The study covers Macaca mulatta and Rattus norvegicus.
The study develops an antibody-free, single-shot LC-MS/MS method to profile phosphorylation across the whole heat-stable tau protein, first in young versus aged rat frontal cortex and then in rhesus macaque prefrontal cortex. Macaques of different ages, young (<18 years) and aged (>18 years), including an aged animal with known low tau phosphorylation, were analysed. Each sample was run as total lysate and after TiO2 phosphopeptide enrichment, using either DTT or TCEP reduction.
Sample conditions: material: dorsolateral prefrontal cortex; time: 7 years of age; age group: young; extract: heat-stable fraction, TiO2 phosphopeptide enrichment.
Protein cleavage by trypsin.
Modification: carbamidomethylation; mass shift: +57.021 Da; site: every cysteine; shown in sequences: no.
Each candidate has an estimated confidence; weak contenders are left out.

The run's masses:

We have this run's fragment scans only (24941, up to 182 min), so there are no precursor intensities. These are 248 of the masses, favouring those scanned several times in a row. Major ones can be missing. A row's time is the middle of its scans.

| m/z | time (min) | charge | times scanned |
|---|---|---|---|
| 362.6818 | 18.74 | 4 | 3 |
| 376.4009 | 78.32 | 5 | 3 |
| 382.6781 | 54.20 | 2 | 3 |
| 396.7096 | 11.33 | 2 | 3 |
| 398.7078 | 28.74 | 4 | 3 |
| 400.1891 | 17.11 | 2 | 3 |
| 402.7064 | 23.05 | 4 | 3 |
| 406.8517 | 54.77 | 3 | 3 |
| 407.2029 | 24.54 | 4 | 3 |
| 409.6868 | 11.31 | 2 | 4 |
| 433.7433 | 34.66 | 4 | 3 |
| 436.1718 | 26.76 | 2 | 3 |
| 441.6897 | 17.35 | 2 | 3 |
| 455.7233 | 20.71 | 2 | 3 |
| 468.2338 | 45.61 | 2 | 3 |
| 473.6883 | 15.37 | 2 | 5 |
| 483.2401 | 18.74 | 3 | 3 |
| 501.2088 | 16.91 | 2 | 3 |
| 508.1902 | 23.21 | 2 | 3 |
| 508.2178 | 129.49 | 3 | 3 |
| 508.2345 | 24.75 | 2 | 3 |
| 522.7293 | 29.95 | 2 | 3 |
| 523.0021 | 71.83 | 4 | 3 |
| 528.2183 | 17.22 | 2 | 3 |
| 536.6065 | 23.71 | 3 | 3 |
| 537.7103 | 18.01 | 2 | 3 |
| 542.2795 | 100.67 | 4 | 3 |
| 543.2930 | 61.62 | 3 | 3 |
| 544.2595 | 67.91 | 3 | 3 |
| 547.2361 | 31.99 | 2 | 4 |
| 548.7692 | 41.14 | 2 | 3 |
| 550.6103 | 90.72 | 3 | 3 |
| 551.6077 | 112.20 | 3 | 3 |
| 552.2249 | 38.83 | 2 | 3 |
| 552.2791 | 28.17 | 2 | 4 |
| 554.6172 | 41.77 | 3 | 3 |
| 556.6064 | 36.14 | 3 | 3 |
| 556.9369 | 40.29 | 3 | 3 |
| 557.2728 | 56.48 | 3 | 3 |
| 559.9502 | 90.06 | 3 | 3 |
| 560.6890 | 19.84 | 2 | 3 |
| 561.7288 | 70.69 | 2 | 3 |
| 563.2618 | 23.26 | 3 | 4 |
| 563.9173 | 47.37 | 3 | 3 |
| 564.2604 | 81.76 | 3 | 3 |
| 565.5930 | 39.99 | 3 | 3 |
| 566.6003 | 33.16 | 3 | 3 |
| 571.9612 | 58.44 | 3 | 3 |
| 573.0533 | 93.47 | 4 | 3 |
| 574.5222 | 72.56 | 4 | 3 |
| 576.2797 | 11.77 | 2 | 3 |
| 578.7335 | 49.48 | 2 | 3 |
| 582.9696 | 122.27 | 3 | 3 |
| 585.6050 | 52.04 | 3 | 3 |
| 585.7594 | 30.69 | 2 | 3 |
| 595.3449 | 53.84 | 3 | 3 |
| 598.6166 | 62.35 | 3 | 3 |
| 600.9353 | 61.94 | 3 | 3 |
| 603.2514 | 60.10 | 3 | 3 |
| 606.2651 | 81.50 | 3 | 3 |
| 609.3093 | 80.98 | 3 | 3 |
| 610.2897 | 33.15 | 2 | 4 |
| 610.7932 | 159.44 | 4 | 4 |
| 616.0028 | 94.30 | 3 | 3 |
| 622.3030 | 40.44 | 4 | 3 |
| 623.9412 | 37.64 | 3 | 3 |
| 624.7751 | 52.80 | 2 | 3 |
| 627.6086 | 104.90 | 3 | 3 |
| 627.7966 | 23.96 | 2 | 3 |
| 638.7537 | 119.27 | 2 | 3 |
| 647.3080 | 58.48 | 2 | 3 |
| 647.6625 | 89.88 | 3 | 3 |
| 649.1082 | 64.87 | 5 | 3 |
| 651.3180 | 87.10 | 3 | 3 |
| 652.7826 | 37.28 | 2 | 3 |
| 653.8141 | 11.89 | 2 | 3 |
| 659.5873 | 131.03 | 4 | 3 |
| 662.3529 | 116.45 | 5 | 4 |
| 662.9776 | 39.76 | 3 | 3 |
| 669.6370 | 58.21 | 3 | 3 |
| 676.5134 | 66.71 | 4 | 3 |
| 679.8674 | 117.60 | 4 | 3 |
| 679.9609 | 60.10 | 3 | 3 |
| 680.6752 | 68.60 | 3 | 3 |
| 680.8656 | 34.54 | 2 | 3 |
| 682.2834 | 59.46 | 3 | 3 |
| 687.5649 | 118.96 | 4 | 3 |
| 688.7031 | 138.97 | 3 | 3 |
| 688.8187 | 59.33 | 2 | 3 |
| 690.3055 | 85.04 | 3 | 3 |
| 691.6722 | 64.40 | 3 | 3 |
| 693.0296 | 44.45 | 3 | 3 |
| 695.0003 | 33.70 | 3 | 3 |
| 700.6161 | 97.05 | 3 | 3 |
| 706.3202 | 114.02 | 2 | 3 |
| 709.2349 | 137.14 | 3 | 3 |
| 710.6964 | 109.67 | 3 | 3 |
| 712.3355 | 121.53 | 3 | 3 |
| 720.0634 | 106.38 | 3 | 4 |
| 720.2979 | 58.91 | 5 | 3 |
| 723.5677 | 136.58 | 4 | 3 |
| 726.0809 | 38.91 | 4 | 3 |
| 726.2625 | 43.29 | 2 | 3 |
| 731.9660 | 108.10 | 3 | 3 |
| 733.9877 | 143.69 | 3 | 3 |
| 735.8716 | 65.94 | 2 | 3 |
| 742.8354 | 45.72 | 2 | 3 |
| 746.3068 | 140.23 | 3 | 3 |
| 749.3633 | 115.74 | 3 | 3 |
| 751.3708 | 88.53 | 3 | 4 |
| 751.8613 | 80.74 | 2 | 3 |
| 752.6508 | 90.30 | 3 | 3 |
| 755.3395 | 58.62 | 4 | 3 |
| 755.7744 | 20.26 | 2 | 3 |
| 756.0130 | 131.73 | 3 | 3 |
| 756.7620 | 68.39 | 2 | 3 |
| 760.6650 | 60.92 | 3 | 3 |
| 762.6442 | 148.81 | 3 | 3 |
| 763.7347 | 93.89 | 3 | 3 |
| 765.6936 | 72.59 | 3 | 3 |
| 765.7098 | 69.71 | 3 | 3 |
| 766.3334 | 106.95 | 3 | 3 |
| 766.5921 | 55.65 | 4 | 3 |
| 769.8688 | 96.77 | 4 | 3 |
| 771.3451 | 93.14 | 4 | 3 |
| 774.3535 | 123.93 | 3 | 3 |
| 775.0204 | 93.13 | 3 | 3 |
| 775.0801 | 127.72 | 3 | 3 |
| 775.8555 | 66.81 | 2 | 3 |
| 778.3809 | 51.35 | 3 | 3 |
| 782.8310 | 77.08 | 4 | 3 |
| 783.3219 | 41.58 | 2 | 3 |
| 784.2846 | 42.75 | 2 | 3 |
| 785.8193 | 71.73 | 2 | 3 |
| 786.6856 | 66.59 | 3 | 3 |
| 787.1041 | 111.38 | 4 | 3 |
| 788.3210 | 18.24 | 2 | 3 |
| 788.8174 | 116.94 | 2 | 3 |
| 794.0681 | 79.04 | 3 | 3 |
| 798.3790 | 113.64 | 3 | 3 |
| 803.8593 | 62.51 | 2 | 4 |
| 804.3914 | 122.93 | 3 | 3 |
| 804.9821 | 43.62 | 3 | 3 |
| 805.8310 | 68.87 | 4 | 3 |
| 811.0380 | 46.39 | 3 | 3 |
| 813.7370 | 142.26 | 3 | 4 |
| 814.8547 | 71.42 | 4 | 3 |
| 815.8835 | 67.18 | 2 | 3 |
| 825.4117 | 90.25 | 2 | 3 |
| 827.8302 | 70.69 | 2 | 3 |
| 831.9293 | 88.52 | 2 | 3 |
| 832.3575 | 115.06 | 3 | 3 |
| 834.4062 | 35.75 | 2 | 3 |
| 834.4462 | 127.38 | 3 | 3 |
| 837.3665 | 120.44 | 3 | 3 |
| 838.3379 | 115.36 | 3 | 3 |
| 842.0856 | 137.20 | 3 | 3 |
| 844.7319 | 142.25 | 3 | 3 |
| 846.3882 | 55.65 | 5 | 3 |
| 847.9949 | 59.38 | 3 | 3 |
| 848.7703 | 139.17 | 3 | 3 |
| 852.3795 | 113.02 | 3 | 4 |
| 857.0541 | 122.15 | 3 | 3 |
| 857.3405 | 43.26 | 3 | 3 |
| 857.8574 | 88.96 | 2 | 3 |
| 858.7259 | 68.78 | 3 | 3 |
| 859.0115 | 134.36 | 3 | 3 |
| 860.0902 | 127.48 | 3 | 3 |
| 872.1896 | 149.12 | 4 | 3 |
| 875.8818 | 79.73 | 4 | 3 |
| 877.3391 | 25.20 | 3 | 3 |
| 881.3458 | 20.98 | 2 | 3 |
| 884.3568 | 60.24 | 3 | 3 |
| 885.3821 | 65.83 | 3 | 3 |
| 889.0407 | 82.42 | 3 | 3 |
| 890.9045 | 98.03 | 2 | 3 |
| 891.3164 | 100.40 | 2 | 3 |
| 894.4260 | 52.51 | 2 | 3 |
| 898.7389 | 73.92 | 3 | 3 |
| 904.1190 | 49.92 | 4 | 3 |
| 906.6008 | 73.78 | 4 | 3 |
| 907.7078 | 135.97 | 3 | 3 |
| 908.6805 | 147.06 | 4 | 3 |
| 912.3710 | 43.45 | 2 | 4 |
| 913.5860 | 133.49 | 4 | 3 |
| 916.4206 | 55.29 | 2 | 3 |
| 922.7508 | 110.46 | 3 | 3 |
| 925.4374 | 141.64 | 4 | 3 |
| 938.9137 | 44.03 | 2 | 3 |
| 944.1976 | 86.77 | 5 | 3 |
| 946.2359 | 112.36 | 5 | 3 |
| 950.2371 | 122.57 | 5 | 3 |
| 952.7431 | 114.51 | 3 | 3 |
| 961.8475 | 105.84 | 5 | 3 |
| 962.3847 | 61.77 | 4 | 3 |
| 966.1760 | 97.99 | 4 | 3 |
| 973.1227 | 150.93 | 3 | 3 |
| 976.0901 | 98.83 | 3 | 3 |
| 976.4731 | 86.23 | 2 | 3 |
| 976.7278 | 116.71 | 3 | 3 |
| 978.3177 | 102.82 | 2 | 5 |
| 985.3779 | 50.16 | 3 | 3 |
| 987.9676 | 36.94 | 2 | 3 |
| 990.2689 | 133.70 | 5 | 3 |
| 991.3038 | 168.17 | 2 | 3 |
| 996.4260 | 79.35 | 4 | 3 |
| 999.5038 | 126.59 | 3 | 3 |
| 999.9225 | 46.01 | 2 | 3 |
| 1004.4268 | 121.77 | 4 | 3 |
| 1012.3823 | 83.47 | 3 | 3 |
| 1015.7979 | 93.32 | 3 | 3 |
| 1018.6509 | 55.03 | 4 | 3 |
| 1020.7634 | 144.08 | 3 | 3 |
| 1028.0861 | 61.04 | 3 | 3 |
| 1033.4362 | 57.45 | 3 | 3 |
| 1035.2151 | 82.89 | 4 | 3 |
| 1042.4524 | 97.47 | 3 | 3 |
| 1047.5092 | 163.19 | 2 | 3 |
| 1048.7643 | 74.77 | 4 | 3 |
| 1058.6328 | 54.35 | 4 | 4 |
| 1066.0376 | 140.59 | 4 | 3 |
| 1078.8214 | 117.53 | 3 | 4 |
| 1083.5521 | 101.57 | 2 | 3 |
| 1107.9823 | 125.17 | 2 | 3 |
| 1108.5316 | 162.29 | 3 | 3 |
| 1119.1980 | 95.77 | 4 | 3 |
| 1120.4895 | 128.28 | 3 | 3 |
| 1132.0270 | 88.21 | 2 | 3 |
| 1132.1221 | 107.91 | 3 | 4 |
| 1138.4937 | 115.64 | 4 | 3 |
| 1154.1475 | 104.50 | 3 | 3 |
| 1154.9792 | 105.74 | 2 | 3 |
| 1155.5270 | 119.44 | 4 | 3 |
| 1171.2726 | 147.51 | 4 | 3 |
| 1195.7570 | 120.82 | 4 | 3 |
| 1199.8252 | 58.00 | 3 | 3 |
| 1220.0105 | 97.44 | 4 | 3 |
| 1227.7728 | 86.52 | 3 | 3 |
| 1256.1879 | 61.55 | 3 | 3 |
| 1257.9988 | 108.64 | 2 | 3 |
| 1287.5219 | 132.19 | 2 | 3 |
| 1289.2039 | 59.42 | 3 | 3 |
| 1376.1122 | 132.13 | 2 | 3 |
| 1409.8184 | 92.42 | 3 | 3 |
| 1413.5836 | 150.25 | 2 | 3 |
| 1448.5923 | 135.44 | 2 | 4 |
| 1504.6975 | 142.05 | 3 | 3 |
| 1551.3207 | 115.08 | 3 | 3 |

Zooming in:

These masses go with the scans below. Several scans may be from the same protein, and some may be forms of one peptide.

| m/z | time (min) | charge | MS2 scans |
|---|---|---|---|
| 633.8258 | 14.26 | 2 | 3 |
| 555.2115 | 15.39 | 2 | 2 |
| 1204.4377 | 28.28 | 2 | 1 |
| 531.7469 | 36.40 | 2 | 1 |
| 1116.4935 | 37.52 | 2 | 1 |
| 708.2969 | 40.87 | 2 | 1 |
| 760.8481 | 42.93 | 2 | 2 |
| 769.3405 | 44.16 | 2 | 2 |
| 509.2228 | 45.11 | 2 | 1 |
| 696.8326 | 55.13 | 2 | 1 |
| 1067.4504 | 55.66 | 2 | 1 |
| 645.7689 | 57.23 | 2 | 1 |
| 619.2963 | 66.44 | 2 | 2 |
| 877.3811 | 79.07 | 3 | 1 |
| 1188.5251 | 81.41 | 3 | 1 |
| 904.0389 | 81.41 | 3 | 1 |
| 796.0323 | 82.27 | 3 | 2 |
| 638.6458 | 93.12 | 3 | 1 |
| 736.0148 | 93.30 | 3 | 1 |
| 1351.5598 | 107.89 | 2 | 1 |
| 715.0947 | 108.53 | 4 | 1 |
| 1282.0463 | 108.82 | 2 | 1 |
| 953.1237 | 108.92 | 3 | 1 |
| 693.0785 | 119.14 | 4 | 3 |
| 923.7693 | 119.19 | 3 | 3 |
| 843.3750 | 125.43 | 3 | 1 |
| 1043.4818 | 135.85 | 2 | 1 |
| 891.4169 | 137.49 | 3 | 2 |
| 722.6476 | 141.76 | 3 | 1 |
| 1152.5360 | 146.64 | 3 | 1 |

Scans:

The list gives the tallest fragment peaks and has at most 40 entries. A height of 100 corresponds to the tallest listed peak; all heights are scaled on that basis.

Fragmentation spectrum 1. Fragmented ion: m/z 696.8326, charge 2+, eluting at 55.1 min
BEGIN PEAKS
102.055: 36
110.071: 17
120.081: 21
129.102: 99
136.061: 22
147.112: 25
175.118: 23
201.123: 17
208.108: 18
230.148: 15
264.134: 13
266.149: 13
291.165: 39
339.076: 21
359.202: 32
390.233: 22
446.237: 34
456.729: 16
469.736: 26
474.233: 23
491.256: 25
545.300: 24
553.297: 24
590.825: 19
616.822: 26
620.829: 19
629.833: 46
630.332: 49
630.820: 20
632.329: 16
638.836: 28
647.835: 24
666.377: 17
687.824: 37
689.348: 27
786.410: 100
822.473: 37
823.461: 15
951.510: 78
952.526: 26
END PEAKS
Best hit: QPLTS(ph)PGSVSPSR
Estimated confidence: strong
Runners-up: QPLT(ph)SPGSVSPSR (very weak)
From: Dematin (DMTN, I0FPW9)
Annotation, taking the likeliest candidate: 786.41 is y8 | 687.82 is precursor-H2O++ | 446.24 is y4 | 359.20 is y3 | 689.35 is y7 | 647.84 is precursor-H3PO4++ | 545.30 is y5 | 175.12 is y1 | 208.11 is b2-H2O | 632.33 is y6

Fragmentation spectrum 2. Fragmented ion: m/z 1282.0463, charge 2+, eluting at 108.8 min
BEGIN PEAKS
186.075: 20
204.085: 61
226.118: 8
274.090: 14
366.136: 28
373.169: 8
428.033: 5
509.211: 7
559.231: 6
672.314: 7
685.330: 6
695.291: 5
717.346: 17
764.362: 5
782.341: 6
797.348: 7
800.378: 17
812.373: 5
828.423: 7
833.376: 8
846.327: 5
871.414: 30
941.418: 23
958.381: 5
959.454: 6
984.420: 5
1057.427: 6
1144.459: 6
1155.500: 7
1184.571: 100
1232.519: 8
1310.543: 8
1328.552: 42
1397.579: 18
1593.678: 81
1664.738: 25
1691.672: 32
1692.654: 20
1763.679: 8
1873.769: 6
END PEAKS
Best hit: DALGDSLQAPVS(ph)PSSSTSSWCSSR as its M+1 isotope
Estimated confidence: strong
Runners-up: n/a
From: PALM2 and AKAP2 fusion (PALM2AKAP2, F7C0F7)
Annotation: 1593.68 is y15-H3PO4 | 1328.55 is y12 | 1691.67 is y15 | 871.41 is b9 | 1664.74 is y16-H3PO4 | 1397.58 is y13-H3PO4 | 800.38 is b8 | 1310.54 is y12-H2O | 373.17 is int. LGDS | 797.35 is y15-H3PO4++ | 509.21 is y4 | 672.31 is b7 | 1144.46 is y10 | 1873.77 is y17-NH3 | 1057.43 is y9 | 559.23 is b6 | 695.29 is y5 | 846.33 is y15++

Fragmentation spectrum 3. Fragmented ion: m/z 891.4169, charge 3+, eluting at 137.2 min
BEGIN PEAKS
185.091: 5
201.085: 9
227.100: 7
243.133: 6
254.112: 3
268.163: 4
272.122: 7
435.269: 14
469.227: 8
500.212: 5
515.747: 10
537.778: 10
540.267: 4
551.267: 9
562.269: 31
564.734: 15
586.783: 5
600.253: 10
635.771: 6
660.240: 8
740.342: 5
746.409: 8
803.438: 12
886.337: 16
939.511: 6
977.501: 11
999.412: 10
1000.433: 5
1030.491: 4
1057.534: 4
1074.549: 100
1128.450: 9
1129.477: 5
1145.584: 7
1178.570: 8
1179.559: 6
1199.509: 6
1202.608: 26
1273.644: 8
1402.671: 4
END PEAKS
Best hit: HQNS(ph)LPELEAAEAGAPSSGPVDLFR
Estimated confidence: very strong
Runners-up: n/a
From: Leukocyte receptor cluster member 1 (LENG1, F6Y308)
Annotation: 1074.55 is y10 | 562.27 is b5-H3PO4 | 1202.61 is y12 | 886.34 is b7 | 564.73 is b9++ | 435.27 is y3 | 803.44 is y7 | 977.50 is y9 | 999.41 is b8 | 600.25 is b10++ | 537.78 is y10++ | 515.75 is b9-H3PO4++ | 551.27 is b10-H3PO4++ | 1128.45 is b9 | 201.09 is int. EA | 660.24 is b5 | 1273.64 is y13 | 469.23 is int. PELE | 746.41 is y6 | 227.10 is int. PE | 272.12 is int. EAA | 1145.58 is y11 | 635.77 is b11++ | 243.13 is int. EL | 1199.51 is b10 | 500.21 is b8++ | 185.09 is int. PS | 586.78 is b11-H3PO4++ | 1030.49 is b9-H3PO4 | 1402.67 is y14 | 1057.53 is y10-NH3 | 254.11 is int. EAA-H2O

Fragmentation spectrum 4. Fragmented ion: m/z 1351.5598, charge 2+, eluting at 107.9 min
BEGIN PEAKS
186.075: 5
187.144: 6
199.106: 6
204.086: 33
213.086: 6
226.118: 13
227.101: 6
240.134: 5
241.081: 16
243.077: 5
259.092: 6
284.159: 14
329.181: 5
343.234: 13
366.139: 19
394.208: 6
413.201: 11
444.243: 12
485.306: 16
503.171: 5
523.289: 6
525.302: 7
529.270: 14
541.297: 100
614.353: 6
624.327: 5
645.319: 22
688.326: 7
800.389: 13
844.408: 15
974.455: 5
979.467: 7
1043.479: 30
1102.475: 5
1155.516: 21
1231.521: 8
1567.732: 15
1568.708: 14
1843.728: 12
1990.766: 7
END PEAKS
Best hit: TLSVAAAFNEDEDS(ph)EPEEM(ox)PPEAK
Estimated confidence: strong
Runners-up: n/a
From: PEST proteolytic signal-containing nuclear protein (PCNP, F6R4G2)
Annotation: 541.30 is y5 | 1043.48 is y9 | 241.08 is int. EE-H2O | 284.16 is b3-H2O | 1843.73 is y16-H3PO4 | 444.24 is y4 | 979.47 is y9-CH4SO | 525.30 is b6-H2O | 688.33 is y6 | 1990.77 is y17-H3PO4 | 259.09 is int. EE | 227.10 is int. EP | 199.11 is int. EP-CO | 187.14 is a2 | 614.35 is b7 | 523.29 is y5-H2O | 329.18 is y3-H2O

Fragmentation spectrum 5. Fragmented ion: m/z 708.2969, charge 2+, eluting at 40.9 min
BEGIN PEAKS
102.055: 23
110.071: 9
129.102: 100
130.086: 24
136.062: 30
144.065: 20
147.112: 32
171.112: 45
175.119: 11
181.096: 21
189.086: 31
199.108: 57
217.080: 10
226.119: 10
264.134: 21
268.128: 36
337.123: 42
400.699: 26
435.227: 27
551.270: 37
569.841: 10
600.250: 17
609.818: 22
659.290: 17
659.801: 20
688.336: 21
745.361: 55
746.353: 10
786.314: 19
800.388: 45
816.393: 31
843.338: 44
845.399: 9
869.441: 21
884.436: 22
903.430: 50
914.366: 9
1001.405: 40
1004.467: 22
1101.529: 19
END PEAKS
Best hit: DTPTSAGPNS(ph)FNK
Estimated confidence: very strong
Runners-up: n/a
From: PEST proteolytic signal-containing nuclear protein (PCNP, F6R4G2)
Annotation: 129.10 is y1-H2O | 199.11 is int. TP | 745.36 is y7-H3PO4 | 903.43 is y9-H3PO4 | 171.11 is int. TP-CO | 843.34 is y7 | 1001.41 is y9 | 551.27 is y11-H3PO4++ | 147.11 is y1 | 189.09 is a2 | 816.39 is y8-H3PO4 | 130.09 is y1-NH3 | 1004.47 is y10-H3PO4 | 181.10 is int. TP-H2O | 688.34 is y6-H3PO4 | 1101.53 is y11-H3PO4 | 786.31 is y6 | 600.25 is y11++ | 217.08 is b2 | 226.12 is int. AGP | 914.37 is y8

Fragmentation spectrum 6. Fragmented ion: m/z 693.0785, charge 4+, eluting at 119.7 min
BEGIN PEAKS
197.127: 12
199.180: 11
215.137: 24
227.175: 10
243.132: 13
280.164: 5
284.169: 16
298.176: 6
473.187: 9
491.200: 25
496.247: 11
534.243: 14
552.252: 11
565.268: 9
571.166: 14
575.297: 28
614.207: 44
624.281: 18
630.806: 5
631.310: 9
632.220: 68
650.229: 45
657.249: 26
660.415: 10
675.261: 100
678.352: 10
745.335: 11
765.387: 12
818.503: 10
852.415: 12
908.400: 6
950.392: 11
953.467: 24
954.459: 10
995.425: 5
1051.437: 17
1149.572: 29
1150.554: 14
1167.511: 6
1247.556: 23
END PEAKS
Best hit: LKSEGDDYSATLLEPVTSSLS(ph)PDHK
Estimated confidence: very strong
Runners-up: n/a
From: PALM2 and AKAP2 fusion (PALM2AKAP2, F7C0F7)
Annotation: 1149.57 is y11-H3PO4 | 575.30 is y11-H3PO4++ | 953.47 is y9-H3PO4 | 1247.56 is y11 | 624.28 is y11++ | 1051.44 is y9 | 284.17 is y2 | 852.42 is y15++ | 765.39 is y7-H3PO4 | 950.39 is y8 | 496.25 is y4 | 745.34 is b7 | 678.35 is y6-H3PO4 | 565.27 is y5-H3PO4 | 1167.51 is b11 | 298.18 is int. PVT | 908.40 is b8 | 280.16 is int. PVT-H2O | 995.43 is b9

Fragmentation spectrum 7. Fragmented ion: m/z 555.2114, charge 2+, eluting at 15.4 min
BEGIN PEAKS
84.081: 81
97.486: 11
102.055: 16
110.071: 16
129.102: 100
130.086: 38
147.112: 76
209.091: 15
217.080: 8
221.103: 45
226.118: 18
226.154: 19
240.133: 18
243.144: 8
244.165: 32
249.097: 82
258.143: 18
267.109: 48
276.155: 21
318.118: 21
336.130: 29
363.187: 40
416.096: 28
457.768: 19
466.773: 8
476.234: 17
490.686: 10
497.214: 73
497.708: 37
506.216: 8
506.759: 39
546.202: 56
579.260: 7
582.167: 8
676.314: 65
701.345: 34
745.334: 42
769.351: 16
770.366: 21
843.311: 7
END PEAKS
Best hit: EHS(ph)PSESEK
Estimated confidence: very strong
Runners-up: n/a
From: Transcriptional repressor NF-X1 (NFX1, I0FS09)
Annotation: 129.10 is y1-H2O | 249.10 is b2-H2O | 84.08 is imm. K-NH3 | 147.11 is y1 | 676.31 is y6 | 546.20 is precursor-H2O++ | 267.11 is b2 | 745.33 is y7-H3PO4 | 363.19 is y3 | 130.09 is y1-NH3 | 336.13 is b3-H3PO4 | 416.10 is b3-H2O | 276.16 is y2 | 258.14 is y2-H2O | 110.07 is imm. H | 102.06 is a1 | 490.69 is y8++ | 217.08 is int. SE | 579.26 is y5 | 843.31 is y7

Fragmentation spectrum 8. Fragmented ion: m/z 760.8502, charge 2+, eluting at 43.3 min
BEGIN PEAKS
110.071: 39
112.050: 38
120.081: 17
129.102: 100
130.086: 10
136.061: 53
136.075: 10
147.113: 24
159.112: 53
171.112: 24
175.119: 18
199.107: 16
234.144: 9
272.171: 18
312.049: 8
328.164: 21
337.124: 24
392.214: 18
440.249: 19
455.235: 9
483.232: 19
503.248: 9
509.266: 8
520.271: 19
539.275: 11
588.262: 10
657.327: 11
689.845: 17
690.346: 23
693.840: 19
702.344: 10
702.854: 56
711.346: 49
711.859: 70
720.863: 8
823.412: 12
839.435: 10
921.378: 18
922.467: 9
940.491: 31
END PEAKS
Best hit: TPFHTS(ph)LHQGTSK
Estimated confidence: strong
Runners-up: TPFHT(ph)SLHQGTSK (very weak)
From: Dematin (DMTN, I0FPW9)
Annotation, taking the likeliest candidate: 129.10 is y1-H2O | 711.86 is precursor-H3PO4++ | 110.07 is imm. H | 147.11 is y1 | 171.11 is a2 | 328.16 is b3-H2O | 520.27 is y5 | 483.23 is b4 | 392.21 is y4 | 120.08 is imm. F | 199.11 is b2 | 539.28 is y10-H3PO4++ | 657.33 is y6 | 839.44 is y8-H3PO4 | 588.26 is y10++ | 130.09 is y1-NH3 | 234.14 is y2 | 455.24 is a4 | 503.25 is y5-NH3

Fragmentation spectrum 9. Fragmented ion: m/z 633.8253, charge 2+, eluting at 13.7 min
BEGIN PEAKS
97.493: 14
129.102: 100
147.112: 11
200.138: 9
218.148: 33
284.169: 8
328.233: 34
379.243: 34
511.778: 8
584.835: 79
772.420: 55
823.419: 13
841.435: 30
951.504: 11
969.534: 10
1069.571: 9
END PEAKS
Best hit: unassigned

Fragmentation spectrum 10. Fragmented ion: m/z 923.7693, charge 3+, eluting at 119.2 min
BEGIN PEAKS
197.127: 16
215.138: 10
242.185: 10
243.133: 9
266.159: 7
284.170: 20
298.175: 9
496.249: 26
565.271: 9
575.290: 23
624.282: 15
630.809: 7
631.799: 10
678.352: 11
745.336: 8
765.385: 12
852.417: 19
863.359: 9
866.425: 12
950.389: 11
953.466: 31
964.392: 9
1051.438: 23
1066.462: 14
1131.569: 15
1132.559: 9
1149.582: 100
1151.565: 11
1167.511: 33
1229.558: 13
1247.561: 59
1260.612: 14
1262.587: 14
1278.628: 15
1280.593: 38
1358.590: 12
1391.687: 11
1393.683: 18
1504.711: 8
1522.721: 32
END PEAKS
The same neutral mass as scan 6, at another charge and at about the same time. The peaks in common include scan 6's b11, y2, y4, y8, y9, y11, y11++ and y15++.
Best hit: LKSEGDDYSATLLEPVTSSLS(ph)PDHK
Estimated confidence: very strong
Runners-up: n/a
From: PALM2 and AKAP2 fusion (PALM2AKAP2, F7C0F7)
Annotation: 1149.58 is y11-H3PO4 | 1247.56 is y11 | 1280.59 is b12 | 1167.51 is b11 | 1522.72 is b14 | 953.47 is y9-H3PO4 | 496.25 is y4 | 1051.44 is y9 | 575.29 is y11-H3PO4++ | 284.17 is y2 | 852.42 is y15++ | 1393.68 is b13 | 197.13 is int. PV | 1278.63 is y12-H3PO4 | 624.28 is y11++ | 1262.59 is b12-H2O | 1066.46 is b10 | 1229.56 is y11-H2O | 765.39 is y7-H3PO4 | 1358.59 is y12-H2O | 950.39 is y8 | 678.35 is y6-H3PO4 | 631.80 is b12-H2O++ | 242.19 is b2 | 215.14 is int. TL | 298.18 is int. PVT | 565.27 is y5-H3PO4 | 243.13 is int. LE | 863.36 is y7 | 745.34 is b7 | 1504.71 is b14-H2O | 266.16 is y2-H2O

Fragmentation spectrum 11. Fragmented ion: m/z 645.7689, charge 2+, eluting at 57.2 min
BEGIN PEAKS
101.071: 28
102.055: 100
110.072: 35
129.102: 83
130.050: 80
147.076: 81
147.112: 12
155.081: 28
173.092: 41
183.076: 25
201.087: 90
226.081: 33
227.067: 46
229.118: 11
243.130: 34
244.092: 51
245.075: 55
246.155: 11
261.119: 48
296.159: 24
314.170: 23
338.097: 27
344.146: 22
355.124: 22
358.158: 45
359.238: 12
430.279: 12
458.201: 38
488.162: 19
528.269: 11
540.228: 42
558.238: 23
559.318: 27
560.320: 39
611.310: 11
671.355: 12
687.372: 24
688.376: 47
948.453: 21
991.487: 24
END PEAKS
Best hit: EALQ(deam)DVEDENQ
Estimated confidence: very strong
Runners-up: n/a
From: 14-3-3 protein epsilon (Ywhae, P62260, Rattus norvegicus)
Annotation: 102.06 is a1 | 201.09 is b2 | 147.08 is y1 | 130.05 is y1-NH3 | 245.08 is int. Q(deam)D | 244.09 is y2-NH3 | 261.12 is y2 | 358.16 is int. LQ(deam)D | 540.23 is b5-H2O | 173.09 is a2 | 101.07 is imm. Q | 183.08 is b2-H2O | 296.16 is b3-H2O | 314.17 is b3 | 558.24 is b5 | 344.15 is int. Q(deam)DV | 488.16 is y4-NH3 | 229.12 is int. VE

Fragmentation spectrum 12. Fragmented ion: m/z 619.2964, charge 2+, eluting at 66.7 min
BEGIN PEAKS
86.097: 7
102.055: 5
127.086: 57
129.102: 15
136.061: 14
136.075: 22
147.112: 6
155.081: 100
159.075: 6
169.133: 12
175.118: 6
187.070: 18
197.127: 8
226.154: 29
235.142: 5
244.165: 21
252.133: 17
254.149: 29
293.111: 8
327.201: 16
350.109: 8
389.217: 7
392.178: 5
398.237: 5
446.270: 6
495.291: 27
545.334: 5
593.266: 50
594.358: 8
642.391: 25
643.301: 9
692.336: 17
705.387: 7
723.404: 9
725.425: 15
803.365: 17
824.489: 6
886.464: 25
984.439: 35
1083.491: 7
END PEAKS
Best hit: GPVYEVPAT(ph)PK
Estimated confidence: very strong
Runners-up: n/a
From: Dihydropyrimidinase-related protein 1 (CRMP1, A0A5F7ZNS2)
Annotation: 155.08 is b2 | 127.09 is a2 | 593.27 is y5 | 984.44 is y8 | 226.15 is a3 | 254.15 is b3 | 495.29 is y5-H3PO4 | 886.46 is y8-H3PO4 | 136.08 is imm. Y | 244.17 is y2 | 692.34 is y6 | 803.37 is y7-H2O | 327.20 is y3-H3PO4 | 129.10 is y1-H2O | 169.13 is int. PV-CO | 723.40 is y7-H3PO4 | 594.36 is y6-H3PO4 | 293.11 is int. YE | 350.11 is int. PAT(ph) | 197.13 is int. PV | 147.11 is y1 | 398.24 is y4-H3PO4 | 392.18 is int. VYE | 102.06 is imm. E

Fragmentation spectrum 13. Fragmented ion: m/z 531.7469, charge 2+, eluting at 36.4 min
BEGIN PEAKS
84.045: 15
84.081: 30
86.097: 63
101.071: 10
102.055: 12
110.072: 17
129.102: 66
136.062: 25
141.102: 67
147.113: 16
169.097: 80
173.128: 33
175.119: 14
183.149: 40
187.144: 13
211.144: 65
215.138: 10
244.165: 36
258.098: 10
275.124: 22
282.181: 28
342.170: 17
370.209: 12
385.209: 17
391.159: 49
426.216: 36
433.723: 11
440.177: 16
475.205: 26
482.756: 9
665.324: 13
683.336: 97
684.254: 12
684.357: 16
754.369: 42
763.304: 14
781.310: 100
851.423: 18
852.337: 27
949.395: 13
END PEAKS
Best hit: LPAPSEGS(ph)PK
Estimated confidence: very strong
Runners-up: n/a
From: Calmodulin regulated spectrin associated protein family member 3 (CAMSAP3, A0A5F8API7)
Annotation: 781.31 is y7 | 683.34 is y7-H3PO4 | 169.10 is int. PA | 141.10 is int. PA-CO | 129.10 is y1-H2O | 211.14 is b2 | 86.10 is imm. L/I | 391.16 is y7++ | 754.37 is y8-H3PO4 | 183.15 is a2 | 426.22 is y9-H3PO4++ | 244.17 is y2 | 84.08 is imm. K-NH3 | 282.18 is b3 | 475.21 is y9++ | 851.42 is y9-H3PO4 | 342.17 is y7-H3PO4++ | 147.11 is y1 | 84.05 is imm. E-H2O | 763.30 is y7-H2O | 949.40 is y9 | 102.06 is imm. E | 370.21 is y4-H3PO4 | 684.25 is y6 | 482.76 is precursor-H3PO4++

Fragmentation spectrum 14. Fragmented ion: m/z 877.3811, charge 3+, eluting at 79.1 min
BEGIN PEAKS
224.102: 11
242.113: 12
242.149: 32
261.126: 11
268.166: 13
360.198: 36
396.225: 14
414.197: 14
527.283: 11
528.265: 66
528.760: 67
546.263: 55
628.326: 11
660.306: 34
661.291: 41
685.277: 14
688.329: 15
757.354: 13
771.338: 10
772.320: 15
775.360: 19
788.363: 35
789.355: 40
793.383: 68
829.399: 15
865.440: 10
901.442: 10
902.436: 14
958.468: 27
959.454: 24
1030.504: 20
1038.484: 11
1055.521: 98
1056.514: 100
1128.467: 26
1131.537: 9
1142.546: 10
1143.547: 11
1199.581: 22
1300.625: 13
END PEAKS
Best hit: LQS(ph)TEFSPSGSETGSPGLQNGEGQR
Estimated confidence: very weak
Runners-up: LQSTEFS(ph)PSGSETGSPGLQNGEGQR (very weak); LQST(ph)EFSPSGSETGSPGLQNGEGQR (very weak); LQSTEFSPS(ph)GSETGSPGLQNGEGQR (very weak)
From: Dematin (DMTN, I0FPW9)
Annotation, taking the likeliest candidate: 1055.52 is y10 | 528.27 is y10++ | 546.26 is y5 | 360.20 is y3 | 788.36 is y7 | 660.31 is y6 | 242.15 is b2 | 958.47 is y9 | 959.45 is b9-H3PO4 | 1199.58 is y12 | 775.36 is b7-H3PO4 | 688.33 is b6-H3PO4 | 396.23 is int. PGLQ | 268.17 is int. PGL | 1300.63 is y13 | 242.11 is int. PSG | 224.10 is int. PSG-H2O | 1143.55 is y11 isotope | 1038.48 is y10-NH3 | 771.34 is y7-NH3 | 1142.55 is y11 | 901.44 is y8

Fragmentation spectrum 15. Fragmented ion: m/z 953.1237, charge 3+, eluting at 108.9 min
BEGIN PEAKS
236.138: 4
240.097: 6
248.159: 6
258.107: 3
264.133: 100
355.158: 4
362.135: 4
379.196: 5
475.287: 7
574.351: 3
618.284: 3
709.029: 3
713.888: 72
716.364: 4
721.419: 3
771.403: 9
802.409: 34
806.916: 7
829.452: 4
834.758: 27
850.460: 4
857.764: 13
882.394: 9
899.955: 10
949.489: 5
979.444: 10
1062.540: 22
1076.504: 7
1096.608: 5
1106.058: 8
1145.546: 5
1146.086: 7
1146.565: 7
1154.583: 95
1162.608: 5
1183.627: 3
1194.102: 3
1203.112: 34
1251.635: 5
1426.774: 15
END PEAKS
Best hit: STS(ph)PPPSPEVWADSRSPGIISQASAPR
Estimated confidence: weak
Runners-up: S(ph)TSPPPSPEVWADSRSPGIISQASAPR (very weak); ST(ph)SPPPSPEVWADSRSPGIISQASAPR (very weak)
From: Dematin (DMTN, I0FPW9)
Annotation, taking the likeliest candidate: 1154.58 is y22++ | 713.89 is y14++ | 1203.11 is y23++ | 834.76 is y24+++ | 1062.54 is y20++ | 1426.77 is y14 | 899.96 is y17++ | 771.40 is y15++ | 1106.06 is y21++ | 806.92 is y16++ | 1096.61 is y11 | 949.49 is y18++ | 1251.64 is y24++ | 379.20 is int. PPPS | 829.45 is y8 | 355.16 is b4-H3PO4 | 716.36 is y7 | 258.11 is b3-H3PO4 | 1183.63 is y12 | 1194.10 is y23-H2O++

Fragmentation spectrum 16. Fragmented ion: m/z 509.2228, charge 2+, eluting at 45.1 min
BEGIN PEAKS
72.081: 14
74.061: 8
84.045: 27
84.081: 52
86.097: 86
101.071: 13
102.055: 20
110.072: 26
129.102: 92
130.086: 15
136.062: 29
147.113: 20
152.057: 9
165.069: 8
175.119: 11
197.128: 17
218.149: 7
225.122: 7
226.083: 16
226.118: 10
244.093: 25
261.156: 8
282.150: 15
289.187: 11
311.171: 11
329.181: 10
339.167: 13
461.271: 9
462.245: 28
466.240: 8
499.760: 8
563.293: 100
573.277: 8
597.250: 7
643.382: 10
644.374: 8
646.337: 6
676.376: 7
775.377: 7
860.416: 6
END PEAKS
Best hit: SS(ph)SLPAYGR
Estimated confidence: weak
Runners-up: S(ph)SSLPAYGR (very weak); SSS(ph)LPAYGR (very weak)
From: Dematin (DMTN, I0FPW9)
Annotation, taking the likeliest candidate: 563.29 is y5 | 86.10 is imm. L/I | 244.09 is b3-H3PO4 | 282.15 is y5++ | 175.12 is y1 | 466.24 is y4 | 676.38 is y6

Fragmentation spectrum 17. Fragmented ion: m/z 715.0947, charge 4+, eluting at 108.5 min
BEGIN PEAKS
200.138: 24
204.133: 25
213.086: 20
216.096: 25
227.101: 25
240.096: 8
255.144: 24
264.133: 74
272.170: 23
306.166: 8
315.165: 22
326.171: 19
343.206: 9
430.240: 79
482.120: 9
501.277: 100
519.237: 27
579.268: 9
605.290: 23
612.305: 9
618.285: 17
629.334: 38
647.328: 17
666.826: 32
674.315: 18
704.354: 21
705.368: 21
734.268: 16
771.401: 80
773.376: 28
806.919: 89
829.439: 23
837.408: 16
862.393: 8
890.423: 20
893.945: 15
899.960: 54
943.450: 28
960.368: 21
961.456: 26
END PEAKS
Best hit: STSPPPS(ph)PEVWADSRSPGIISQASAPR
Estimated confidence: very weak
Runners-up: STS(ph)PPPSPEVWADSRSPGIISQASAPR (very weak); S(ph)TSPPPSPEVWADSRSPGIISQASAPR (very weak); ST(ph)SPPPSPEVWADSRSPGIISQASAPR (very weak)
From: Dematin (DMTN, I0FPW9)
Annotation, taking the likeliest candidate: 501.28 is y5 | 806.92 is y16++ | 771.40 is y15++ | 430.24 is y4 | 899.96 is y17++ | 629.33 is y6 | 961.46 is b10-H3PO4 | 216.10 is int. SQ | 227.10 is int. PE | 255.14 is y2-NH3 | 829.44 is y8 | 272.17 is y2 | 705.37 is y14-NH3++ | 960.37 is b9 | 890.42 is y25+++ | 326.17 is int. PEV | 734.27 is b7 | 612.31 is y6-NH3 | 343.21 is y3 | 306.17 is y6-H2O++ | 862.39 is b9-H3PO4

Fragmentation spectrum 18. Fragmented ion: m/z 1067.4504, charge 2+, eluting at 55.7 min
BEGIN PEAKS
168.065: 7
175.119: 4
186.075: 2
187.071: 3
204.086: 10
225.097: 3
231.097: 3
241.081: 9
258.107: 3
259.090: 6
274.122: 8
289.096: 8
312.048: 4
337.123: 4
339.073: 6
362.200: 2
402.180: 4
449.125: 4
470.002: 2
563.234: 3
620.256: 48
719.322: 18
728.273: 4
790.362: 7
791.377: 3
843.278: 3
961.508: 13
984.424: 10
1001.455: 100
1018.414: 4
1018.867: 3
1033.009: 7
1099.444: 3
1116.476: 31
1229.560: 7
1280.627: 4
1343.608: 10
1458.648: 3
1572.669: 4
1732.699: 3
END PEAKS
Best hit: LCQCNDNIDPNAVGNCNR
Estimated confidence: very strong
Runners-up: n/a
From: Laminin subunit gamma-1 (LAMC1, F6WVB2)
Annotation: 1001.46 is y9 | 620.26 is y5 | 1116.48 is y10 | 719.32 is y6 | 1343.61 is y12 | 984.42 is y9-NH3 | 274.12 is b2 | 289.10 is int. CQ | 1229.56 is y11 | 790.36 is y7 | 1018.41 is b8 | 1572.67 is y14 | 175.12 is y1 | 402.18 is b3 | 449.13 is int. CQC | 1732.70 is y15 | 1099.44 is y10-NH3 | 563.23 is y4 | 1458.65 is y13

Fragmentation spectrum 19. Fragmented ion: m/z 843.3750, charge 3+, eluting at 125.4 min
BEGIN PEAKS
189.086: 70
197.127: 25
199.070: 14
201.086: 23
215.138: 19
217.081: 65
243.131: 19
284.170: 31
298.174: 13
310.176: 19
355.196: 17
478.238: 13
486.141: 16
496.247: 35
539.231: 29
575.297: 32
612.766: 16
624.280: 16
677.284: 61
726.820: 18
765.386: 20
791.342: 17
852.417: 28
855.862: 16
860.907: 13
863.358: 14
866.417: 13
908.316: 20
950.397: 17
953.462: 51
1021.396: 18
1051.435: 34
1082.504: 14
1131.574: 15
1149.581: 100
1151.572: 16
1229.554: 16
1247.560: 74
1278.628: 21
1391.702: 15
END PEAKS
Against scan 6, the neutral mass is about 241.18 Da lighter. Recurring here: scan 6's y2, y4, y8, y9, y11, y11++ and y15++.
Best hit: SEGDDYSATLLEPVTSSLS(ph)PDHK
Estimated confidence: strong
Runners-up: n/a
From: PALM2 and AKAP2 fusion (PALM2AKAP2, F7C0F7)
Annotation: 1149.58 is y11-H3PO4 | 1247.56 is y11 | 189.09 is a2 | 217.08 is b2 | 953.46 is y9-H3PO4 | 496.25 is y4 | 1051.44 is y9 | 575.30 is y11-H3PO4++ | 284.17 is y2 | 852.42 is y15++ | 197.13 is int. PV | 1278.63 is y12-H3PO4 | 765.39 is y7-H3PO4 | 908.32 is b9-H2O | 243.13 is int. LE | 215.14 is int. TL | 1021.40 is b10-H2O | 950.40 is y8 | 486.14 is b5-H2O | 1229.55 is y11-H2O | 624.28 is y11++ | 1391.70 is y13-H3PO4 | 863.36 is y7 | 199.07 is b2-H2O | 298.17 is int. PVT | 478.24 is y4-H2O

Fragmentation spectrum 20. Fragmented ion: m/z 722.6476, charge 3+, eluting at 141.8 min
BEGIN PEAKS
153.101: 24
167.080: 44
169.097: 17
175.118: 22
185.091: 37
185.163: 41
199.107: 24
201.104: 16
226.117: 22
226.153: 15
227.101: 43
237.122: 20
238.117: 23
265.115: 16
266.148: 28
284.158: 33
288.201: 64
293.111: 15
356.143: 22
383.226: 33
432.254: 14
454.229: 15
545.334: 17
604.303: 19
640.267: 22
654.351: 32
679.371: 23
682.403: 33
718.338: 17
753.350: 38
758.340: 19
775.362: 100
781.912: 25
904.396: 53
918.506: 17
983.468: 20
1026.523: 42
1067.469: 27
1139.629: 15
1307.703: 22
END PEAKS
Best hit: S(ph)PTDWALFTYEGNSNDIR
Estimated confidence: weak
Runners-up: SPT(ph)DWALFTYEGNSNDIR (very weak)
From: Drebrin-like protein (DBNL, A0A1D5QWS7)
Annotation, taking the likeliest candidate: 775.36 is y7 | 288.20 is y2 | 904.40 is y8 | 167.08 is b2-H3PO4 | 753.35 is b7-H3PO4 | 1067.47 is y9 | 175.12 is y1 | 640.27 is b6-H3PO4 | 604.30 is y5 | 758.34 is y7-NH3 | 718.34 is y6

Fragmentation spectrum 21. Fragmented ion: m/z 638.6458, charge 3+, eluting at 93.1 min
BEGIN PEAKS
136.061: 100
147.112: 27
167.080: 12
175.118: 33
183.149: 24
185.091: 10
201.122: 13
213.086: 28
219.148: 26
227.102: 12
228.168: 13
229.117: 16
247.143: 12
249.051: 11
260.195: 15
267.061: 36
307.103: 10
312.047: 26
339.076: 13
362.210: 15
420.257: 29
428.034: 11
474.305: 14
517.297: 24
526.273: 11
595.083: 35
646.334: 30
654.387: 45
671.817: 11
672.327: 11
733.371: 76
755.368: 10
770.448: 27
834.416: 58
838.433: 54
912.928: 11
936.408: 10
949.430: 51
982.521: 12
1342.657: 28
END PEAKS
Best hit: KVFVGGLS(ph)PDTSEEQIK
Estimated confidence: very strong
Runners-up: n/a
From: Heterogeneous nuclear ribonucleoprotein D-like (HNRNPDL, H9ESS0)
Annotation: 733.37 is y6 | 834.42 is y7 | 949.43 is y8 | 646.33 is y5 | 1342.66 is y13-H3PO4 | 770.45 is b8-H3PO4 | 147.11 is y1 | 517.30 is y4 | 260.20 is y2 | 474.31 is b4 | 228.17 is b2 | 982.52 is b10-H3PO4 | 671.82 is y13-H3PO4++

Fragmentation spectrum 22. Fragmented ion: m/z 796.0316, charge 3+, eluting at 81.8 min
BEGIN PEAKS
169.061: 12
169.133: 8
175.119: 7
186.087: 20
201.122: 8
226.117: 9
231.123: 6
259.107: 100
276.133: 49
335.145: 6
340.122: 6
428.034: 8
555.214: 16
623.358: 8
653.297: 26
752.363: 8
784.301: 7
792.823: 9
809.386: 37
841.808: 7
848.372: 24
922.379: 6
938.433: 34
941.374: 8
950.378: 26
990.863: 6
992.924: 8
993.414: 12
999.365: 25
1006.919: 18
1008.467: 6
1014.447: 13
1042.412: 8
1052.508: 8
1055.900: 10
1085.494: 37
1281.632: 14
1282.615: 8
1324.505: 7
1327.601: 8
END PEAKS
Best hit: GQSTGKGPPQS(ph)PVFEGVYNNSR
Estimated confidence: moderate
Runners-up: GQS(ph)TGKGPPQSPVFEGVYNNSR (very weak); GQST(ph)GKGPPQSPVFEGVYNNSR (very weak)
From: Ataxin 2 like (ATXN2L, A0A5F8AD48)
Annotation, taking the likeliest candidate: 1085.49 is y9 | 809.39 is y7 | 938.43 is y8 | 653.30 is y5 | 186.09 is b2 | 1281.63 is y11 | 169.06 is b2-NH3 | 752.36 is y6 | 175.12 is y1

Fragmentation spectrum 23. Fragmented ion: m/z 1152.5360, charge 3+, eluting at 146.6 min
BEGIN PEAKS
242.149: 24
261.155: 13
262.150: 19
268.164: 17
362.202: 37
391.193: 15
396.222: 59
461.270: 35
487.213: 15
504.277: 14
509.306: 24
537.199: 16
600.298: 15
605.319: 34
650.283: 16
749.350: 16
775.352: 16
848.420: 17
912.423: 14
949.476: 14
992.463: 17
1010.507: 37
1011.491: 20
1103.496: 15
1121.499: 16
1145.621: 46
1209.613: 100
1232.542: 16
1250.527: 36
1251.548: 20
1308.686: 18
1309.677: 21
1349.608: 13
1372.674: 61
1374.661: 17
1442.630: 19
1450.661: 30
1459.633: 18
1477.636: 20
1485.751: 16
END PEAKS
Best hit: LQSTEFS(ph)PSGSETGSPGLQIYPYEM(ox)LVVTNK
Estimated confidence: weak
Runners-up: LQSTEFSPSGSETGS(ph)PGLQIYPYEM(ox)LVVTNK (very weak); LQS(ph)TEFSPSGSETGSPGLQIYPYEM(ox)LVVTNK (very weak); LQST(ph)EFSPSGSETGSPGLQIYPYEM(ox)LVVTNK (very weak)
From: a variant or close relative of Dematin (DMTN, I0FPW9), if the peptide is right
Annotation, taking the likeliest candidate: 1209.61 is y10 | 1372.67 is y11 | 396.22 is int. PGLQ | 1145.62 is y10-CH4SO | 362.20 is y3 | 461.27 is y4 | 509.31 is int. PGLQI | 242.15 is b2 | 1477.64 is b15-H3PO4 | 268.16 is int. PGL | 1232.54 is b12-H3PO4 | 749.35 is int. PYEM(ox)LV | 1485.75 is y12 | 775.35 is b7-H3PO4 | 650.28 is int. PYEM(ox)L | 537.20 is int. PYEM(ox) | 1103.50 is b11-H3PO4 | 261.16 is y2

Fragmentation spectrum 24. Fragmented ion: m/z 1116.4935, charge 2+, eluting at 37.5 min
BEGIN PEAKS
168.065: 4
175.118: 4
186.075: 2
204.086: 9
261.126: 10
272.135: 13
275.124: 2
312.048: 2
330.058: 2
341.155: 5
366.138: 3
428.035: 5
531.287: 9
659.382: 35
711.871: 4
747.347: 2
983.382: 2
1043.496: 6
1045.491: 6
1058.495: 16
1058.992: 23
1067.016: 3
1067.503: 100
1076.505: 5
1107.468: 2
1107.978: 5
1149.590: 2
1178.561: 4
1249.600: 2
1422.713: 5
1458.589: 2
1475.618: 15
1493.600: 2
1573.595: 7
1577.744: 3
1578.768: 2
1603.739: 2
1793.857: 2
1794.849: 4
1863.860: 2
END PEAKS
Best hit: RDS(ph)SESQLASTESDKPTTGR
Estimated confidence: moderate
Runners-up: RDSSES(ph)QLASTESDKPTTGR (very weak)
From: Arkadia (RNF111) N-terminal like PKA signaling regulator 2N (ARK2N, F7AF08)
Annotation, taking the likeliest candidate: 1067.50 is precursor-H3PO4++ | 659.38 is y6 | 1475.62 is b14-H3PO4 | 272.14 is b2 | 531.29 is y5 | 1573.60 is b14 | 341.16 is b3-H3PO4 | 1107.98 is precursor-NH3++ | 1178.56 is y11 | 175.12 is y1 | 1249.60 is y12 | 1793.86 is y17 | 983.38 is b8

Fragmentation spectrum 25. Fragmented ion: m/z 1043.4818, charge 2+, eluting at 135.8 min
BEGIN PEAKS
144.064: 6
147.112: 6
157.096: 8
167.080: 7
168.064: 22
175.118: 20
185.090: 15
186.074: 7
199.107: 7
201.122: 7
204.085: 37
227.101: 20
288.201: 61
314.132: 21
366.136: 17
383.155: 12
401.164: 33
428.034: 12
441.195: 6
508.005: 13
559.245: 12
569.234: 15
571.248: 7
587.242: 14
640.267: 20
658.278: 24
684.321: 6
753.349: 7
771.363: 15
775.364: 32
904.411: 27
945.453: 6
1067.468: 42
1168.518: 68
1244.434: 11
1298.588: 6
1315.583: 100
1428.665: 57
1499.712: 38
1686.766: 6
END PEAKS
Best hit: SPTDWALFTYEGNSNDIR
Estimated confidence: very strong
Runners-up: n/a
From: Drebrin-like protein (DBNL, A0A1D5QWS7)
Annotation: 1315.58 is y11 | 1168.52 is y10 | 288.20 is y2 | 1428.67 is y12 | 1067.47 is y9 | 1499.71 is y13 | 401.16 is b4 | 775.36 is y7 | 904.41 is y8 | 658.28 is b6 | 314.13 is int. PTD | 175.12 is y1 | 640.27 is b6-H2O | 185.09 is b2 | 569.23 is b5-H2O | 771.36 is b7 | 587.24 is b5 | 559.25 is a5 | 383.16 is b4-H2O | 157.10 is a2 | 167.08 is b2-H2O | 199.11 is int. PT | 753.35 is b7-H2O | 571.25 is int. PTDWA

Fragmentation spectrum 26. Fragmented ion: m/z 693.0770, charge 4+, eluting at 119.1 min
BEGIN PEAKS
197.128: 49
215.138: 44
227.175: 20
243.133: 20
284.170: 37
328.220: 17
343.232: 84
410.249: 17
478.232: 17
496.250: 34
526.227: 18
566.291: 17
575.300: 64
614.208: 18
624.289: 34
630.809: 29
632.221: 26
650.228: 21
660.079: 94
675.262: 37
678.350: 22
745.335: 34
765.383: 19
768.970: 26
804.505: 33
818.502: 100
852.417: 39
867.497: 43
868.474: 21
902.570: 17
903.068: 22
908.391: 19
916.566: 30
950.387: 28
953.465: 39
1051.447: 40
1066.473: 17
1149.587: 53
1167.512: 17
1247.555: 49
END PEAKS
The same precursor as scan 6. Shared peaks include that scan's b11, y2, y4, y8, y9, y11, y11++ and y15++.
Best hit: LKSEGDDYSATLLEPVTSSLS(ph)PDHK
Estimated confidence: strong
Runners-up: n/a
From: PALM2 and AKAP2 fusion (PALM2AKAP2, F7C0F7)
Annotation: 575.30 is y11-H3PO4++ | 1149.59 is y11-H3PO4 | 1247.56 is y11 | 197.13 is int. PV | 215.14 is int. TL | 1051.45 is y9 | 852.42 is y15++ | 953.47 is y9-H3PO4 | 284.17 is y2 | 624.29 is y11++ | 745.34 is b7 | 496.25 is y4 | 950.39 is y8 | 678.35 is y6-H3PO4 | 243.13 is int. LE | 227.18 is int. LL | 908.39 is b8 | 765.38 is y7-H3PO4 | 526.23 is y9++ | 1167.51 is b11 | 328.22 is int. TLL | 478.23 is y4-H2O | 1066.47 is b10

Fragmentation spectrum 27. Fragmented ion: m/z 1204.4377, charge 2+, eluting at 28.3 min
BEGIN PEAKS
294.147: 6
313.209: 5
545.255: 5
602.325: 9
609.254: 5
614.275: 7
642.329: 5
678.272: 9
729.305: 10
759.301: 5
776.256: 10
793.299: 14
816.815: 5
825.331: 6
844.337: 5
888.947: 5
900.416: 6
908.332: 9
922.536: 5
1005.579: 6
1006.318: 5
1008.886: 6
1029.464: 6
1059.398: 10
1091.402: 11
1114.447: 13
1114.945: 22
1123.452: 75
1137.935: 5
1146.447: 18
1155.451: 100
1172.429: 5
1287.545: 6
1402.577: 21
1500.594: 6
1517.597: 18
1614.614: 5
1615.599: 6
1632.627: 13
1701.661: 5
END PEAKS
Best hit: RRAEEEEEEEDDDS(ph)GEEM(ox)K
Estimated confidence: very strong
Runners-up: n/a
From: Dematin (DMTN, I0FPW9)
Annotation: 1155.45 is precursor-H3PO4++ | 1402.58 is b11 | 1517.60 is b12 | 793.30 is y7-H3PO4 | 1632.63 is b13 | 776.26 is y6 | 908.33 is y8-H3PO4 | 678.27 is y6-H3PO4 | 900.42 is b7 | 1287.55 is b10 | 1615.60 is b13-NH3 | 294.15 is y2 | 1029.46 is b8 | 1008.89 is b17-H3PO4++ | 1614.61 is b13-H2O | 609.25 is y5 | 816.82 is b13++ | 642.33 is b5 | 1701.66 is b14-H3PO4 | 1006.32 is y8 | 545.26 is y5-CH4SO | 759.30 is b12++ | 313.21 is b2

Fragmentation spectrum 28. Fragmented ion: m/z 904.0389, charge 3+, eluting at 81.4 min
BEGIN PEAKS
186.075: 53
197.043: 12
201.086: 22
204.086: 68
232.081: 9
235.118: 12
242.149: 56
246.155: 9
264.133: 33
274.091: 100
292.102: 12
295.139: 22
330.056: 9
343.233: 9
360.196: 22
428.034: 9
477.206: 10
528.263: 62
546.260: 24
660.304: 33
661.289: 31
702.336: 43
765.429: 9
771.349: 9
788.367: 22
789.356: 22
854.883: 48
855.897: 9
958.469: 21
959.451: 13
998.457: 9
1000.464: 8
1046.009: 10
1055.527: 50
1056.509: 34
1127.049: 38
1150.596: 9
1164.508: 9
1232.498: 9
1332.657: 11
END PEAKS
Best hit: LQSTEFS(ph)PSGSETGS(ph)PGLQNGEGQR
Estimated confidence: very weak
Runners-up: LQSTEFS(ph)PSGSET(ph)GSPGLQNGEGQR (very weak); LQSTEFS(ph)PSGS(ph)ETGSPGLQNGEGQR (very weak); LQS(ph)TEFSPSGSETGS(ph)PGLQNGEGQR (very weak)
From: Dematin (DMTN, I0FPW9), if the peptide is right
Annotation, taking the likeliest candidate: 528.26 is y10++ | 242.15 is b2 | 1055.53 is y10 | 660.30 is y6 | 546.26 is y5 | 788.37 is y7 | 360.20 is y3 | 958.47 is y9 | 959.45 is b9-H3PO4

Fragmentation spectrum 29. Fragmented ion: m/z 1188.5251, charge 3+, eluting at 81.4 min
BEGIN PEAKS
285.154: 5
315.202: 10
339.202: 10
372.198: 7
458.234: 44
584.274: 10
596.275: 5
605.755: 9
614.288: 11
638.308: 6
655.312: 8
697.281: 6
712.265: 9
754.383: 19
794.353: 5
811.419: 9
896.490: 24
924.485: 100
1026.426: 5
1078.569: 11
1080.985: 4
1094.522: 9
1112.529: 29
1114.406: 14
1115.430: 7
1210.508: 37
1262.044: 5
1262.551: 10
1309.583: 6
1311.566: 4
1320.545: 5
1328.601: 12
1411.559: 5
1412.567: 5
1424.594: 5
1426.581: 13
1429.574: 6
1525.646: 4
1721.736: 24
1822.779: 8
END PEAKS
Best hit: SAGRPDAVGLPGPGGSEDTNSDVSEPSGSAVSS(ph)PGER as its M+1 isotope
Estimated confidence: moderate
Runners-up: SAGRPDAVGLPGPGGSEDTNSDVSEPSGSAVS(ph)SPGER as its M+1 isotope (very weak); SAGRPDAVGLPGPGGSEDTN(deam)SDVSEPSGSAVSS(ph)PGER (very weak)
From: Dihydropyrimidinase-related protein 1 (CRMP1, A0A5F7ZNS2)
Annotation, taking the likeliest candidate: 924.49 is b10 | 458.23 is y4 | 1210.51 is y12 | 896.49 is a10 | 754.38 is b8 | 1426.58 is y14 | 1328.60 is y14-H3PO4 | 1078.57 is b12 | 614.29 is y6-H3PO4 | 584.27 is b6 | 712.27 is y6 | 605.76 is y12++ | 655.31 is b7 | 372.20 is b4 | 1026.43 is y10 | 1525.65 is y15

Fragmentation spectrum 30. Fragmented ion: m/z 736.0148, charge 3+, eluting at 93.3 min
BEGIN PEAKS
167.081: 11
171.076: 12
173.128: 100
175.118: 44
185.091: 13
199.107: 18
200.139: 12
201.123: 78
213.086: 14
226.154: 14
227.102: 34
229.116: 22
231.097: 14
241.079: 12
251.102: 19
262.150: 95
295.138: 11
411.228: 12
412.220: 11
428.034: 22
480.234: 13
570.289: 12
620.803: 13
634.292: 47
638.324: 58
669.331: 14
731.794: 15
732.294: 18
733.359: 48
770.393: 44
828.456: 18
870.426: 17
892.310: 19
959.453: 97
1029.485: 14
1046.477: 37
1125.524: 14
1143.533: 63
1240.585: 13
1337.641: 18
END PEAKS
Best hit: SLSPKSTS(ph)PPPSPEVWADSR as its M+1 isotope
Estimated confidence: weak
Runners-up: SLS(ph)PKSTSPPPSPEVWADSR as its M+1 isotope (very weak); SLSPKS(ph)TSPPPSPEVWADSR as its M+1 isotope (very weak); SLSPKST(ph)SPPPSPEVWADSR as its M+1 isotope (very weak)
From: Dematin (DMTN, I0FPW9)
Annotation, taking the likeliest candidate: 173.13 is a2 | 959.45 is y8 | 262.15 is y2 | 201.12 is b2 | 1143.53 is y10 | 733.36 is y6 | 634.29 is y5 | 770.39 is b8-H3PO4 | 175.12 is y1 | 1046.48 is y9 | 227.10 is int. PE | 229.12 is int. EV | 199.11 is int. PE-CO | 1337.64 is y12 | 1125.52 is y10-H2O | 226.15 is int. PK | 669.33 is y12++ | 480.23 is y8++ | 1240.59 is y11 | 185.09 is int. SP | 620.80 is y11++ | 167.08 is int. SP-H2O

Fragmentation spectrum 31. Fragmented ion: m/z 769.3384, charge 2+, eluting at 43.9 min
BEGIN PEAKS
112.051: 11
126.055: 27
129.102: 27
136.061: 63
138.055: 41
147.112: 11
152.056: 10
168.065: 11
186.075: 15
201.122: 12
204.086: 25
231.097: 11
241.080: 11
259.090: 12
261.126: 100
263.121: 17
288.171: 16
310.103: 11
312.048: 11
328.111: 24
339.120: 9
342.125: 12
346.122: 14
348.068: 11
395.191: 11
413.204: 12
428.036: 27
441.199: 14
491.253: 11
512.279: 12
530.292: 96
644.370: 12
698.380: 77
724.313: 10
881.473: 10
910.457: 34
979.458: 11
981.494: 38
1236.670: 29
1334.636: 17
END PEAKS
Best hit: EESLAT(ph)EPAPGTQK
Estimated confidence: strong
Runners-up: n/a
From: a variant or close relative of PALM2 and AKAP2 fusion (PALM2AKAP2, F7C0F7)
Annotation: 530.29 is y5 | 698.38 is y7 | 981.49 is y10-H3PO4 | 910.46 is y9-H3PO4 | 129.10 is y1-H2O | 328.11 is b3-H2O | 346.12 is b3 | 441.20 is b4-H2O | 512.28 is y5-H2O | 259.09 is b2 | 241.08 is b2-H2O | 491.25 is y10-H3PO4++ | 147.11 is y1 | 395.19 is int. EPAP | 231.10 is a2

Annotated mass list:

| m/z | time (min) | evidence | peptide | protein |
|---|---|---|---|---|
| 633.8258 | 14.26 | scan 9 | no label | - |
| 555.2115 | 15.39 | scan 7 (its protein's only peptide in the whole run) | EHS(ph)PSESEK | NFX1 (rests on one peptide) |
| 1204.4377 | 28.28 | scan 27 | RRAEEEEEEEDDDS(ph)GEEM(ox)K | DMTN |
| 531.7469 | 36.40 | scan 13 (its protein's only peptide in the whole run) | LPAPSEGS(ph)PK | CAMSAP3 (rests on one peptide) |
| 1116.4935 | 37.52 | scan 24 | RDS(ph)SESQLASTESDKPTTGR (site uncertain) | ARK2N |
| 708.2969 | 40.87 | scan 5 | DTPTSAGPNS(ph)FNK | PCNP |
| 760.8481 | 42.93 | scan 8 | TPFHTS(ph)LHQGTSK (site uncertain) | DMTN |
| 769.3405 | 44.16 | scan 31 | EESLAT(ph)EPAPGTQK | a variant or close relative of PALM2AKAP2 |
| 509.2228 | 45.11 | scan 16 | SS(ph)SLPAYGR (site uncertain) | DMTN |
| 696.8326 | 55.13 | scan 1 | QPLTS(ph)PGSVSPSR (site uncertain) | DMTN |
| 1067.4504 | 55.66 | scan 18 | LCQCNDNIDPNAVGNCNR | LAMC1 |
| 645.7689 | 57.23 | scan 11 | EALQ(deam)DVEDENQ | Ywhae |
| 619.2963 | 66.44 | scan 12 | GPVYEVPAT(ph)PK | CRMP1 |
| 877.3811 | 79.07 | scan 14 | LQS(ph)TEFSPSGSETGSPGLQNGEGQR (site uncertain) | DMTN |
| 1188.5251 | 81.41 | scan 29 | SAGRPDAVGLPGPGGSEDTNSDVSEPSGSAVSS(ph)PGER as its M+1 isotope (modification uncertain) | CRMP1 |
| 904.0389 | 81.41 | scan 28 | LQSTEFS(ph)PSGSETGS(ph)PGLQNGEGQR (only a guess) | DMTN, if the peptide is right |
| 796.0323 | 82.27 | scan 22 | GQSTGKGPPQS(ph)PVFEGVYNNSR (site uncertain) | ATXN2L |
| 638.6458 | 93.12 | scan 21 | KVFVGGLS(ph)PDTSEEQIK | HNRNPDL |
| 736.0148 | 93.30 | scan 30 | SLSPKSTS(ph)PPPSPEVWADSR as its M+1 isotope (site uncertain) | DMTN |
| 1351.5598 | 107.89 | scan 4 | TLSVAAAFNEDEDS(ph)EPEEM(ox)PPEAK | PCNP |
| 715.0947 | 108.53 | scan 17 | STSPPPS(ph)PEVWADSRSPGIISQASAPR (site uncertain) | DMTN |
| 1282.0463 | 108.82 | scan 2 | DALGDSLQAPVS(ph)PSSSTSSWCSSR as its M+1 isotope | PALM2AKAP2 |
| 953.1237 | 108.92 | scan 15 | STS(ph)PPPSPEVWADSRSPGIISQASAPR (site uncertain) | DMTN |
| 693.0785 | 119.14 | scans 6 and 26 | LKSEGDDYSATLLEPVTSSLS(ph)PDHK | PALM2AKAP2 |
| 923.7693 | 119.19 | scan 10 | LKSEGDDYSATLLEPVTSSLS(ph)PDHK | PALM2AKAP2 |
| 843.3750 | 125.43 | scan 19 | SEGDDYSATLLEPVTSSLS(ph)PDHK | PALM2AKAP2 |
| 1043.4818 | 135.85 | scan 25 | SPTDWALFTYEGNSNDIR | DBNL |
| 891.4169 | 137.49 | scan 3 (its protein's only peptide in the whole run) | HQNS(ph)LPELEAAEAGAPSSGPVDLFR | LENG1 (rests on one peptide) |
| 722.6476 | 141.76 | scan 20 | S(ph)PTDWALFTYEGNSNDIR (site uncertain) | DBNL |
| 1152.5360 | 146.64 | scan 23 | LQSTEFS(ph)PSGSETGSPGLQIYPYEM(ox)LVVTNK (only a guess) | a variant or close relative of DMTN, if the peptide is right |

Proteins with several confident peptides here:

- Scans 1, 8, 14, 15, 16, 17, 27 and 30: 7 peptides of Dematin (DMTN, I0FPW9). These scans cover residues 7-19, 85-116, 213-231, 274-295 and 301-325 of its 405 residues. Scans 23 and 28 may belong here too.
- Scans 2, 6, 10, 19, 26 and 31: 4 peptides of PALM2 and AKAP2 fusion (PALM2AKAP2, F7C0F7) or of its close relatives.
- Scans 4 and 5: 2 peptides of PEST proteolytic signal-containing nuclear protein (PCNP, F6R4G2). These scans cover residues 106-129 and 138-150 of its 178 residues.
- Scans 12 and 29: 2 peptides of Dihydropyrimidinase-related protein 1 (CRMP1, A0A5F7ZNS2). These scans cover residues 66-102 and 615-625 of its 689 residues.